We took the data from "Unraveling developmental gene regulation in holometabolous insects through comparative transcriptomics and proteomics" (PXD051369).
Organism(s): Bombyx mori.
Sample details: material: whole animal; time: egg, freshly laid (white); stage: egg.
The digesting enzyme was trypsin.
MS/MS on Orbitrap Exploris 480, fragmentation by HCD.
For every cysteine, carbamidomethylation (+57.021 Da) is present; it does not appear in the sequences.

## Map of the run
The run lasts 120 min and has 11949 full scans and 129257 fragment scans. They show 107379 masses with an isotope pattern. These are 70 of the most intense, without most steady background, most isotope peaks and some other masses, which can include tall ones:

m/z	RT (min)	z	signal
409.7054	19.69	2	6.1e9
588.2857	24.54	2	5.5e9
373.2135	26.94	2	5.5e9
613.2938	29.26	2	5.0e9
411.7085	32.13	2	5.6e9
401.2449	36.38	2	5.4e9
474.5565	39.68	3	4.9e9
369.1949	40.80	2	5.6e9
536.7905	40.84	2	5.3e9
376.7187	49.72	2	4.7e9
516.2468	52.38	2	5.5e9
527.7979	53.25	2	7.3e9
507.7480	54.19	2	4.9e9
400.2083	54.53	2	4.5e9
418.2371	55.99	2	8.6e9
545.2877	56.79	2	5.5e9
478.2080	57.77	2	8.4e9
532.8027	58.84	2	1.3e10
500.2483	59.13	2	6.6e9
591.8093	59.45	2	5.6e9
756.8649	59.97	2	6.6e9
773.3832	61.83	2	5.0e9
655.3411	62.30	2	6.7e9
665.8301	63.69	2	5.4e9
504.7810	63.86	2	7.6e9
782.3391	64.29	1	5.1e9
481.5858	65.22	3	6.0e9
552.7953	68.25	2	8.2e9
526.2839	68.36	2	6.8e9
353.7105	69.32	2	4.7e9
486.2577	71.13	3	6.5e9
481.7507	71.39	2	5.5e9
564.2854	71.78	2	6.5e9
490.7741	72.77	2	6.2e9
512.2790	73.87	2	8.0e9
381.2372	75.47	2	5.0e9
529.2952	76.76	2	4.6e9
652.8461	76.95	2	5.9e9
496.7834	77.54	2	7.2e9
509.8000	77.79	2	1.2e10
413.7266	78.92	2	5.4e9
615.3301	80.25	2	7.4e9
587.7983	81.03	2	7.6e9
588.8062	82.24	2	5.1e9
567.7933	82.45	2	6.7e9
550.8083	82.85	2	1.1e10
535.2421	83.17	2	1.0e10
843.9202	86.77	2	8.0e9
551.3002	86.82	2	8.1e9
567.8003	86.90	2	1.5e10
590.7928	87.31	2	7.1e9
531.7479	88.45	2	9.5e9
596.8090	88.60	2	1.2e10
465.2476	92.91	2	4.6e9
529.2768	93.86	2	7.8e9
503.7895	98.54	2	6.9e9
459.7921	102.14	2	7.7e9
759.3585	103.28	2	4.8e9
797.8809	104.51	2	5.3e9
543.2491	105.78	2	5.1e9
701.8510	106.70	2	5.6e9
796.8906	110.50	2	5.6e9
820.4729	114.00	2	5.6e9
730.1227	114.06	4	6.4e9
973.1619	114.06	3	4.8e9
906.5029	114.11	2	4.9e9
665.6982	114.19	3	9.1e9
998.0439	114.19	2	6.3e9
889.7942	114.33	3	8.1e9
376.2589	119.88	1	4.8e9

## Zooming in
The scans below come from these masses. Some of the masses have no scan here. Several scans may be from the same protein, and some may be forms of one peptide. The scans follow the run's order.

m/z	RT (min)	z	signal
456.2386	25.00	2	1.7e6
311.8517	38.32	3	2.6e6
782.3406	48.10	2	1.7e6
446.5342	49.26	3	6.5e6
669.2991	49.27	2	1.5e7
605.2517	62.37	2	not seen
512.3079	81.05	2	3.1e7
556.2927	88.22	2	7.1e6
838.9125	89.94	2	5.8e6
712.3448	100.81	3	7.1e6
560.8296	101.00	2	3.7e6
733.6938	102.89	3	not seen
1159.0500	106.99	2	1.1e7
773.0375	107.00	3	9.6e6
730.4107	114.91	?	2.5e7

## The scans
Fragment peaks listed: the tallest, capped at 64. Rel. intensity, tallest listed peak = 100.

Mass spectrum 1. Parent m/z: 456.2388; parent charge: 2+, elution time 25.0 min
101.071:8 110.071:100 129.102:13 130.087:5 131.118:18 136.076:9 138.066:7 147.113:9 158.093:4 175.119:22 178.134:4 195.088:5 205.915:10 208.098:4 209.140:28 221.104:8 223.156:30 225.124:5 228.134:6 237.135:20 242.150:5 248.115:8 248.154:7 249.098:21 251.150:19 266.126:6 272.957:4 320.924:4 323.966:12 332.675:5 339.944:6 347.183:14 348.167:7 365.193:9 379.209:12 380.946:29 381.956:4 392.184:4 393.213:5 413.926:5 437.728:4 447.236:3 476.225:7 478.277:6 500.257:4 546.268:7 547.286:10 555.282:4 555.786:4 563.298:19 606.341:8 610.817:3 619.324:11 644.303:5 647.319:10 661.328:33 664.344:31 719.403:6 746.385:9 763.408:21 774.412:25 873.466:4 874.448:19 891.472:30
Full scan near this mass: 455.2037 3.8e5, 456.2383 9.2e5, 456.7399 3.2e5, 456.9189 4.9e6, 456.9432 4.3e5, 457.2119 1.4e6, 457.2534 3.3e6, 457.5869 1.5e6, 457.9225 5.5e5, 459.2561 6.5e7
Peptide candidates:
  HLNSLGDR | 98%
Source protein: Ran-GTPase activating protein 1 C-terminal domain-containing protein (A0A8R1WH66)
Peaks accounted for:
110.071,imm H
661.328,y6
223.156,a2
774.412,y7
175.119,y1
251.150,b2
347.183,b3-H2O
547.286,y5
365.193,b3
348.167,b3-NH3
644.303,y6-NH3
158.093,y1-NH3
447.236,parent-H2O++

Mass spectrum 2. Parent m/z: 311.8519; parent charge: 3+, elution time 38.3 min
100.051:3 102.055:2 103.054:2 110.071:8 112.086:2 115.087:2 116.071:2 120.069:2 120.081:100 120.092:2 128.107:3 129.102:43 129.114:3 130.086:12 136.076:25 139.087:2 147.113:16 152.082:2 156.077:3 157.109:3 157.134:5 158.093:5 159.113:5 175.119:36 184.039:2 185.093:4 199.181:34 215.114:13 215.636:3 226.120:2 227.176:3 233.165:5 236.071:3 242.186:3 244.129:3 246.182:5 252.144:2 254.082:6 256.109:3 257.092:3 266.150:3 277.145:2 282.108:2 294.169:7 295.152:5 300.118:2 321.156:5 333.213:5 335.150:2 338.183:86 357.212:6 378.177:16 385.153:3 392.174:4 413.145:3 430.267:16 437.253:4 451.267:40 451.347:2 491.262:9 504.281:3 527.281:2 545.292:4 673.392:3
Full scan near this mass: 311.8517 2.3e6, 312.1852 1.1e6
Peptide candidates:
  FLKDPSVK | 99%
Source protein: Ran-GTPase activating protein 1 C-terminal domain-containing protein (A0A8R1WH66)
Peaks accounted for:
120.081,imm F
129.102,y1-H2O
430.267,y4
147.113,y1
130.086,y1-NH3
357.212,int. LKD
233.165,a2
333.213,y3
246.182,y2
545.292,y5
673.392,y6
504.281,b4
215.636,y4++
244.129,b4-NH3++
282.108,int. DPS-H2O
527.281,y5-H2O
300.118,int. DPS

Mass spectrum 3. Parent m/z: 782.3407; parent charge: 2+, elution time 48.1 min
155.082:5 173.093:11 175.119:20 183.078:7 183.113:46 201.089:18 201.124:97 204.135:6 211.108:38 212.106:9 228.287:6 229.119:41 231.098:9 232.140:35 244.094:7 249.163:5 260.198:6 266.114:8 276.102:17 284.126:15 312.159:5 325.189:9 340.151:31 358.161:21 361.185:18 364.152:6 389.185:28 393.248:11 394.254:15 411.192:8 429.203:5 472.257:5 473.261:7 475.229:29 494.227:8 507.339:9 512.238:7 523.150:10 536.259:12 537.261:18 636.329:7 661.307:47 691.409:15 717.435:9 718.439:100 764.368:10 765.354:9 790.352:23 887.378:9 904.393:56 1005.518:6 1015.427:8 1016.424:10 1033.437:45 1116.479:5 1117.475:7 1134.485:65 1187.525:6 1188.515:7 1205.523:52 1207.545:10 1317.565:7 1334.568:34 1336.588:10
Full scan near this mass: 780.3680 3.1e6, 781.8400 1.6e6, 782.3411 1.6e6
Peptide candidates: no peptide assigned

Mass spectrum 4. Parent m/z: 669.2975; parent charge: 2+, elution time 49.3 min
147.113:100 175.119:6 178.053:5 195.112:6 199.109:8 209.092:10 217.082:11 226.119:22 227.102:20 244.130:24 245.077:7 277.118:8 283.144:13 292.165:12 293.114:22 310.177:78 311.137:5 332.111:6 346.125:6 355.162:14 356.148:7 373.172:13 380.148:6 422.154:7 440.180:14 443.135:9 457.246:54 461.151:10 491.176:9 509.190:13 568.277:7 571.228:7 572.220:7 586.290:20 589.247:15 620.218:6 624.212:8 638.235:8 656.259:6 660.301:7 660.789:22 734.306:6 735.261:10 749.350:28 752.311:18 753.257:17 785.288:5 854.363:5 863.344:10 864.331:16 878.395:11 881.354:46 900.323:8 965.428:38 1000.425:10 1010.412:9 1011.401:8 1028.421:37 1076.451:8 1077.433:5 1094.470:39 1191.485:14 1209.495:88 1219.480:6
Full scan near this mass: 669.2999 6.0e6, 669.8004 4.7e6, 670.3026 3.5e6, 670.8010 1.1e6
Peptide candidates:
  KDESEYEFYK | 99%
Source protein: 26S proteasome regulatory subunit 6B (732870, Q1HQC6)
Peaks accounted for:
147.113,y1
1209.495,y9
310.177,y2
457.246,y3
881.354,b7
1094.470,y8
965.428,y7
1028.421,b8
749.350,y5
244.130,b2
293.114,int. EY
226.119,b2-H2O
660.789,parent-NH3++
586.290,y4
227.102,b2-NH3
752.311,b6
864.331,b7-NH3
589.247,b5
440.180,int. YEF
1191.485,b9
355.162,b3-H2O
509.190,int. ESEY
373.172,b3
283.144,int. FY-CO
292.165,y2-H2O
878.395,y6
217.082,int. ES
461.151,int. DESE
863.344,b7-H2O
1000.425,a8
1010.412,b8-H2O
1011.401,b8-NH3
277.118,int. EF
1076.451,y8-H2O
568.277,y4-H2O
245.077,int. DE
356.148,b3-NH3
422.154,int. EYE
572.220,b5-NH3
380.148,int. SEY
346.125,int. ESE
734.306,b6-H2O
332.111,int. DES
311.137,int. FY
1077.433,y8-NH3

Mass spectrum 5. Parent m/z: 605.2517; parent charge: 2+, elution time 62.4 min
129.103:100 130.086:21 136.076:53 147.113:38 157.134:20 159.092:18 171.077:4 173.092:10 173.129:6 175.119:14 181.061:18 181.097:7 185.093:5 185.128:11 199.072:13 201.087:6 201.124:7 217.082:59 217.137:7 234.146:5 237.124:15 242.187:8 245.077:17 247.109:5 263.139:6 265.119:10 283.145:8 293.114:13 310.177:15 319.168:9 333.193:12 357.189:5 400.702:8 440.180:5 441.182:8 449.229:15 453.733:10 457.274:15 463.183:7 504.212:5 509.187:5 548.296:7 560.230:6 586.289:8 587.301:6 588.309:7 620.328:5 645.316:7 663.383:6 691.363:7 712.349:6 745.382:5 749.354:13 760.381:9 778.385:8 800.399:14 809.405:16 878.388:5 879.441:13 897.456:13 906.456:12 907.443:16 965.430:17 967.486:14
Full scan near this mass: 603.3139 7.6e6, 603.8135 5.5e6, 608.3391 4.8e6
Against scan 4, this peptide measures about 128.09 Da lighter. The peaks in common include that scan's y1, y2, y4, y5, y6 and y7. Shifted by that mass: that scan's b3 to 245.077 (b2 here).
Peptide candidates:
  DESEYEFYK | 99%
Source protein: 26S proteasome regulatory subunit 6B (732870, Q1HQC6)
Peaks accounted for:
129.103,y1-H2O
217.082,a2
136.076,imm Y
147.113,y1
130.086,y1-NH3
245.077,b2
965.430,y7
310.177,y2
749.354,y5
586.289,y4
440.180,int. YEF
509.187,int. ESEY
878.388,y6

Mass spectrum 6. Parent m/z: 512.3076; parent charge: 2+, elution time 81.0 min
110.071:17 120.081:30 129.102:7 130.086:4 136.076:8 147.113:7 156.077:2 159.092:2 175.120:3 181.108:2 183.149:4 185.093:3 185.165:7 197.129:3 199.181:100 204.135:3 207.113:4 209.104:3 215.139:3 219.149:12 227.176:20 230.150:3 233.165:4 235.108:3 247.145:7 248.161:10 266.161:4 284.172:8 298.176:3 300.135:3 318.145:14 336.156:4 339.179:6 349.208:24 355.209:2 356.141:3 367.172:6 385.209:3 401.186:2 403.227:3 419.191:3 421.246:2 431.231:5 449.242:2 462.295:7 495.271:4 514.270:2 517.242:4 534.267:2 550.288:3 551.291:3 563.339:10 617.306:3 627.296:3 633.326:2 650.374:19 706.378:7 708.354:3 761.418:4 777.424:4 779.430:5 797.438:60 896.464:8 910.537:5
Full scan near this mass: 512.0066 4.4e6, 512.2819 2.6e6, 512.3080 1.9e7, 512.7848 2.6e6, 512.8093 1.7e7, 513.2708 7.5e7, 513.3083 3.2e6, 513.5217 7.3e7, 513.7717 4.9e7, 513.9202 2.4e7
Peptide candidates:
  LIFSTITTK | 99%
Source protein: 26S proteasome regulatory subunit 6B (732870, Q1HQC6)
Peaks accounted for:
199.181,a2
797.438,y7
120.081,imm F
349.208,y3
227.176,b2
650.374,y6
318.145,int. FST-H2O
248.161,y2
563.339,y5
147.113,y1
462.295,y4
129.102,y1-H2O
779.430,y7-H2O
910.537,y8
336.156,int. FST
130.086,y1-NH3
207.113,int. FS-CO
215.139,int. TI
197.129,int. TI-H2O
230.150,y2-H2O
235.108,int. FS
449.242,int. IFST

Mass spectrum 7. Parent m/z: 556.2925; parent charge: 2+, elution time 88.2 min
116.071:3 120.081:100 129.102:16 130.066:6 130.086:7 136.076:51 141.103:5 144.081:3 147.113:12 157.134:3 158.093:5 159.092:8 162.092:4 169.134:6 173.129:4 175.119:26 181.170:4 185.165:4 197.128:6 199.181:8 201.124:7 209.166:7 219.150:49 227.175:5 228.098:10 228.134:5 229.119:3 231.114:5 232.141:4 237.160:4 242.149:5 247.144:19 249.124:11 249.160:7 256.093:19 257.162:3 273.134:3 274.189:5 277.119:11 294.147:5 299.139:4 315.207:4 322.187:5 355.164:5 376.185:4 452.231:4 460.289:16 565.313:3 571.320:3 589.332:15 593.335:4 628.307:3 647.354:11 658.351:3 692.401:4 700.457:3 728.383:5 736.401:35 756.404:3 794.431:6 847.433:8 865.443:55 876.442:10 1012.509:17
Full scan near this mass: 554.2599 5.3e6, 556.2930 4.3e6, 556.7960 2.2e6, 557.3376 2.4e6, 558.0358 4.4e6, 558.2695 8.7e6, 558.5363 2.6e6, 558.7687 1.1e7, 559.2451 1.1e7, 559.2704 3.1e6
Peptide candidates:
  VFEFESVVR | 99%
Source protein: RING-type domain-containing protein (A0A8R2DKF5)
Peaks accounted for:
120.081,imm F
865.443,y7
219.150,a2
736.401,y6
175.119,y1
247.144,b2
1012.509,y8
460.289,y4
589.332,y5
249.124,int. FE-CO
277.119,int. FE
847.433,y7-H2O
158.093,y1-NH3
274.189,y2
376.185,b3
257.162,y2-NH3
571.320,y5-H2O

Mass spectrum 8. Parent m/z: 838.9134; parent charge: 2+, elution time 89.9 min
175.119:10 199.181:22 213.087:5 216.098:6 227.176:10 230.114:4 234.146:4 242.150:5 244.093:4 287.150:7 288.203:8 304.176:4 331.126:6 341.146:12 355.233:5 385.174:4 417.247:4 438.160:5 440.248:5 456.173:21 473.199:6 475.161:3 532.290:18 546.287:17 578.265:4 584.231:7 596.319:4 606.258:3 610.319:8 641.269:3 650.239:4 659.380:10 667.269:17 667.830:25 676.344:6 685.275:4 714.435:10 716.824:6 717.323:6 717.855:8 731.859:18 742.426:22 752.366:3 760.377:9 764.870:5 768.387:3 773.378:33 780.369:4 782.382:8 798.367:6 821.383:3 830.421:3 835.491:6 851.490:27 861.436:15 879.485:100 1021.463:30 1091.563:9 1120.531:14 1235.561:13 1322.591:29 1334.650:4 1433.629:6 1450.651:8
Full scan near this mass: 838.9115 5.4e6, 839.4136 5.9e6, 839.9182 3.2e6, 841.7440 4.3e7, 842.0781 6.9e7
Peptide candidates:
  LLQSDVCSDLEELR | 99%
Source protein: Ran-GTPase activating protein 1 C-terminal domain-containing protein (A0A8R1WH66)
Peaks accounted for:
1021.463,y8
1322.591,y11
199.181,a2
546.287,y4
861.436,y7
1120.531,y9
1235.561,y10
175.119,y1
659.380,y5
227.176,b2
1450.651,y12
288.203,y2
717.323,y12-NH3++
716.824,y12-H2O++
1433.629,y12-NH3
331.126,int. QSD
355.233,b3
417.247,y3

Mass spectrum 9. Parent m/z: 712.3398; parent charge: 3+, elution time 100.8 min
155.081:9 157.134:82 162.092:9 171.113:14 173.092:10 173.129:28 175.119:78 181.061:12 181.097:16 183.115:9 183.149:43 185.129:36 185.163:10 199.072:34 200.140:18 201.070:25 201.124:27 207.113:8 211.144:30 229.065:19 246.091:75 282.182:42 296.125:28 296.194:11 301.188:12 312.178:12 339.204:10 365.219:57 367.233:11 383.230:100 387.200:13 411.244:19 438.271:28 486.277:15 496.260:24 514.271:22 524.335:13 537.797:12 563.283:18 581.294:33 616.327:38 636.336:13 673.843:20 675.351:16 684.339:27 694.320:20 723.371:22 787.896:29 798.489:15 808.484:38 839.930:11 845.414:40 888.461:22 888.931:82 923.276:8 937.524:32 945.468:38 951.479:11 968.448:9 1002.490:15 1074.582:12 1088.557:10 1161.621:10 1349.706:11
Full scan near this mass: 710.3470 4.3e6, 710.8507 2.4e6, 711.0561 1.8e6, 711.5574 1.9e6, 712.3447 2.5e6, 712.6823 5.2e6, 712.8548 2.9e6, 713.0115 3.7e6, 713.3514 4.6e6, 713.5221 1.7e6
Peptide candidates:
  MNLSDEVDLEEFVARPDR | 99%
Source protein: 26S proteasome regulatory subunit 6B (732870, Q1HQC6)
Peaks accounted for:
888.931,y15++
175.119,y1
246.091,b2
845.414,y14++
616.327,y10++
945.468,y16++
787.896,y13++
723.371,y12++
673.843,y11++
229.065,b2-NH3
1002.490,y17++
387.200,y3

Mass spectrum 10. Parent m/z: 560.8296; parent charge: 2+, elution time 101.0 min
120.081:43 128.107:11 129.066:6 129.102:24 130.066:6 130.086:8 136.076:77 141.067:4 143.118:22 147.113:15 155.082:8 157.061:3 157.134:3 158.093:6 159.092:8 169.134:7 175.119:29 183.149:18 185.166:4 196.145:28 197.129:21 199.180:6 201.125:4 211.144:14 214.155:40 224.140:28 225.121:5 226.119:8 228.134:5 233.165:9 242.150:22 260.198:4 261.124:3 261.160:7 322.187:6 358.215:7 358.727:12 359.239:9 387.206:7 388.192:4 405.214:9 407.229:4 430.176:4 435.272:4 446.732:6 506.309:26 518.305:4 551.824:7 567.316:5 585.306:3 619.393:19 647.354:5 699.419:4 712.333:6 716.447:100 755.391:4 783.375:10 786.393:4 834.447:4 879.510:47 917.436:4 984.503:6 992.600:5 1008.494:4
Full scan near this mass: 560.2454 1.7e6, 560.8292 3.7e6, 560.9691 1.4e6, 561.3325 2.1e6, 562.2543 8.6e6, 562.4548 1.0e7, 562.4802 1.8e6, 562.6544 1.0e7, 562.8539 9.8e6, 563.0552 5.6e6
Peptide candidates:
  QLYPLFIAR | 99%
Source protein: Ran-GTPase activating protein 1 C-terminal domain-containing protein (A0A8R1WH66)
Peaks accounted for:
716.447,y6
136.076,imm Y
879.510,y7
120.081,imm F
214.155,a2
175.119,y1
224.140,b2-H2O
506.309,y4
242.150,b2
619.393,y5
183.149,int. PL-CO
211.144,int. PL
358.727,y6++
233.165,int. LF-CO
405.214,b3
359.239,y3
387.206,b3-H2O
551.824,parent-H2O++
358.215,int. PLF
261.160,int. LF
158.093,y1-NH3
225.121,b2-NH3
992.600,y8
699.419,y6-NH3
261.124,int. YP

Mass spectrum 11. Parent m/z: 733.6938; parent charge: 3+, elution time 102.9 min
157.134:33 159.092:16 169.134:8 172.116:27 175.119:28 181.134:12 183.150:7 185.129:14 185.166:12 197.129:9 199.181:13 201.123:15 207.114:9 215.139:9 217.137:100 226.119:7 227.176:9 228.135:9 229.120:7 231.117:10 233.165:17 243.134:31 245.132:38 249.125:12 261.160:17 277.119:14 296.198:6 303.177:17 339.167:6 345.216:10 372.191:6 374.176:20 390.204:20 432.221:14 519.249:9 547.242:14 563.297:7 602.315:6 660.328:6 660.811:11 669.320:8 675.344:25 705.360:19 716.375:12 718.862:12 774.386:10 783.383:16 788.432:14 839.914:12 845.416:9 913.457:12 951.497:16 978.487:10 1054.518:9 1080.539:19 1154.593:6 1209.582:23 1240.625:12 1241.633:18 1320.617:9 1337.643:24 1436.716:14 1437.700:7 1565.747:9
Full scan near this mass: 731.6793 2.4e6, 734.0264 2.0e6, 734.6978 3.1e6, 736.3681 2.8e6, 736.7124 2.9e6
Peptide candidates:
  MLEFLEVQEEYIKDEQR | 99%
Source protein: 26S proteasome regulatory subunit 6B (732870, Q1HQC6)
Peaks accounted for:
217.137,a2
245.132,b2
243.134,int. LE
175.119,y1
675.344,y5
1337.643,y10
1209.582,y9
374.176,b3
390.204,int. LEF
1080.539,y8
261.160,int. FL
303.177,y2
233.165,int. FL-CO
951.497,y7
783.383,y12++
201.123,int. EV-CO
277.119,int. EF
1436.716,y11
547.242,y4
432.221,y3
788.432,y6
249.125,int. EF-CO
913.457,y14++
839.914,y13++
718.862,y11++
660.811,y10-NH3++
774.386,y12-H2O++
228.135,int. VQ
215.139,int. LE-CO
1320.617,y10-NH3
519.249,int. EFLE
1565.747,y12
669.320,y10++
229.120,int. EV
372.191,int. LEF-H2O

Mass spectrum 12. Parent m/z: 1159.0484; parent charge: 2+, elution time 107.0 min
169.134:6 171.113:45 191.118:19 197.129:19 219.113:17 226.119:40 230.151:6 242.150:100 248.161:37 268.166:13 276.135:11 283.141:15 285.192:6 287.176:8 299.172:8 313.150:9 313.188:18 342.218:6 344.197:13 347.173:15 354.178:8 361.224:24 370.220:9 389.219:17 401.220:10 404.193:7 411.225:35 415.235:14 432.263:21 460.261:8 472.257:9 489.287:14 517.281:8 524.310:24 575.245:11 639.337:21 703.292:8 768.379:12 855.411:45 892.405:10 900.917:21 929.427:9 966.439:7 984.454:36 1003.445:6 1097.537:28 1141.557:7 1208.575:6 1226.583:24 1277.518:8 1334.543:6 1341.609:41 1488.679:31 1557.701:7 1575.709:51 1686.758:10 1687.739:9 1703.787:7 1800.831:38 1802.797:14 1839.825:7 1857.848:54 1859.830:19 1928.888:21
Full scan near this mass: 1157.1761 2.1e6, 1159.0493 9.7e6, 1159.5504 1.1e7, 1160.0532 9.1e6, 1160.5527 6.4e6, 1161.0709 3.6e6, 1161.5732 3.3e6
Peptide candidates:
  GLAFAGPQSFDELESEDLYTK | 99%
Source protein: 26S proteasome regulatory subunit 6B (732870, Q1HQC6)
Peaks accounted for:
242.150,b3
1857.848,y16
1575.709,y13
171.113,b2
855.411,y7
1341.609,y11
226.119,int. PQ
1800.831,y15
248.161,y2
984.454,y8
411.225,y3
1488.679,y12
1097.537,y9
1226.583,y10
361.224,a4
524.310,y4
900.917,y15++
432.263,a5
639.337,y5
1928.888,y17
191.118,int. AF-CO
389.219,b4
219.113,int. AF
347.173,int. AFAG
283.141,int. GPQ
489.287,a6
768.379,y6
575.245,int. PQSFD
276.135,int. FAG
1686.758,y14-NH3
892.405,y15-NH3++
313.150,int. PQS
929.427,y16++
517.281,b6
354.178,int. AGPQ
460.261,b5
1557.701,y13-H2O
1839.825,y16-H2O
966.439,y8-H2O
230.151,y2-H2O
1208.575,y10-H2O

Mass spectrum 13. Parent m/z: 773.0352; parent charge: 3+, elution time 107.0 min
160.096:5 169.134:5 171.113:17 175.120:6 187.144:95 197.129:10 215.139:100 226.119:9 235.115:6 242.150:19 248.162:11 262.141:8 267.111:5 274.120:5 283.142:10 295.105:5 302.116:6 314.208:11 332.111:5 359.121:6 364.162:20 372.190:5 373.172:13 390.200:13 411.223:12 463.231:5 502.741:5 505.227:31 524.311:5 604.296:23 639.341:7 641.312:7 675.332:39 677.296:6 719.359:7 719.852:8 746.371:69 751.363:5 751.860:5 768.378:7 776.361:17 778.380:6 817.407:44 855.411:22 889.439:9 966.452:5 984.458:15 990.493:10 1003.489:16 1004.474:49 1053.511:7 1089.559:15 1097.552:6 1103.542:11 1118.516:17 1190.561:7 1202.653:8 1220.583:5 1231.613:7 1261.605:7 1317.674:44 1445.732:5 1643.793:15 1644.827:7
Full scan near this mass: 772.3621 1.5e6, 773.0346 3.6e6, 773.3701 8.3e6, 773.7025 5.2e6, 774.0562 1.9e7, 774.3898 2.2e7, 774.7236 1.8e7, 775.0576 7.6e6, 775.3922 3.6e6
The same neutral mass as scan 12, at another charge and at about the same time. Shared peaks include that scan's y2, y3, y4, y5, y6, y7, y8 and y9.
Peptide candidates:
  GLAFAGPQSFDELESEDLYTK | 90%
Source protein: 26S proteasome regulatory subunit 6B (732870, Q1HQC6)
Peaks accounted for:
855.411,y7
242.150,b3
171.113,b2
984.458,y8
411.223,y3
248.162,y2
768.378,y6
639.341,y5
1097.552,y9
966.452,y8-H2O
524.311,y4
751.363,y6-NH3

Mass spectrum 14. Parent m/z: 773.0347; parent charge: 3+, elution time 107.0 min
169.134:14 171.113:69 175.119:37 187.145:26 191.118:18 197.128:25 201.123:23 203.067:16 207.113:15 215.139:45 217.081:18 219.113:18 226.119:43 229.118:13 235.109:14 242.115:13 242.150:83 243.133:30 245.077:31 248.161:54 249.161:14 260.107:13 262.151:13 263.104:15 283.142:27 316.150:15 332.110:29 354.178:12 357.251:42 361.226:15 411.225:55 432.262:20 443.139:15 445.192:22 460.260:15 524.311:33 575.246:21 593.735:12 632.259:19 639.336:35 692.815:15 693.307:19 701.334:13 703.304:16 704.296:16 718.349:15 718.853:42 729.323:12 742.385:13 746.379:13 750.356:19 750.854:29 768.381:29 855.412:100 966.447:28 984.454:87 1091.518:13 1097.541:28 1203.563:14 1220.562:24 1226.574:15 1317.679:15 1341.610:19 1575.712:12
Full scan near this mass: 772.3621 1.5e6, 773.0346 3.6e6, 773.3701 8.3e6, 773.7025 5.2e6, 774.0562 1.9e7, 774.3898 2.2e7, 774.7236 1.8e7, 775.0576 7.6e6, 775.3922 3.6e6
The same neutral mass as scan 12, in a different charge state and at about the same time. Recurring here: scan 12's y5, y6, y7, y8, y9, y10, y11 and y13.
Peptide candidates:
  GLAFAGPQSFDELESEDLYTK | 99%
Source protein: 26S proteasome regulatory subunit 6B (732870, Q1HQC6)
Peaks accounted for:
855.412,y7
984.454,y8
242.150,b3
171.113,b2
411.225,y3
248.161,y2
215.139,int. EL-CO
226.119,int. PQ
639.336,y5
524.311,y4
245.077,int. DE
243.133,int. EL
768.381,y6
332.110,int. SED
966.447,y8-H2O
1097.541,y9
283.142,int. GPQ
1220.562,b12
201.123,int. DL-CO
445.192,int. SEDL
575.246,int. PQSFD
432.262,a5
1341.610,y11
217.081,int. ES
191.118,int. AF-CO
219.113,int. AF
263.104,int. FD
1226.574,y10
207.113,int. SF-CO
460.260,b5
235.109,int. SF
742.385,b8
229.118,int. DL
1091.518,b11
1575.712,y13
354.178,int. AGPQ

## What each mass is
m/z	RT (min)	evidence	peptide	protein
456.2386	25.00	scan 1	HLNSLGDR	Ran-GTPase activating protein 1 C-terminal domain-containing protein (A0A8R1WH66)
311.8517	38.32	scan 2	FLKDPSVK	Ran-GTPase activating protein 1 C-terminal domain-containing protein (A0A8R1WH66)
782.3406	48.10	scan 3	unknown	-
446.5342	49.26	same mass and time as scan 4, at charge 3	KDESEYEFYK	26S proteasome regulatory subunit 6B (Q1HQC6)
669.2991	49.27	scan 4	KDESEYEFYK	26S proteasome regulatory subunit 6B (Q1HQC6)
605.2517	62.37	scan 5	DESEYEFYK	26S proteasome regulatory subunit 6B (Q1HQC6)
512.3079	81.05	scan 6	LIFSTITTK	26S proteasome regulatory subunit 6B (Q1HQC6)
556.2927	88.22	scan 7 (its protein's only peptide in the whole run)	VFEFESVVR	RING-type domain-containing protein (A0A8R2DKF5) (rests on one peptide)
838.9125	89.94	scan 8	LLQSDVCSDLEELR	Ran-GTPase activating protein 1 C-terminal domain-containing protein (A0A8R1WH66)
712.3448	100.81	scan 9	MNLSDEVDLEEFVARPDR	26S proteasome regulatory subunit 6B (Q1HQC6)
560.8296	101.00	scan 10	QLYPLFIAR	Ran-GTPase activating protein 1 C-terminal domain-containing protein (A0A8R1WH66)
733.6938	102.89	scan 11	MLEFLEVQEEYIKDEQR	26S proteasome regulatory subunit 6B (Q1HQC6)
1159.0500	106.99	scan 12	GLAFAGPQSFDELESEDLYTK	26S proteasome regulatory subunit 6B (Q1HQC6)
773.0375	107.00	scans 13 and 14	GLAFAGPQSFDELESEDLYTK	26S proteasome regulatory subunit 6B (Q1HQC6)
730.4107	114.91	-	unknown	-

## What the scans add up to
- Scans 1, 2, 8 and 10: 4 peptides of Ran-GTPase activating protein 1 C-terminal domain-containing protein (A0A8R1WH66). These scans cover residues 135-148, 419-434 and 479-487 of its 571 residues.
- Scans 4, 5, 6, 9, 11, 12, 13 and 14: 6 peptides of 26S proteasome regulatory subunit 6B (732870, Q1HQC6). These scans cover residues 20-40, 47-63, 340-366 and 406-415 of its 415 residues.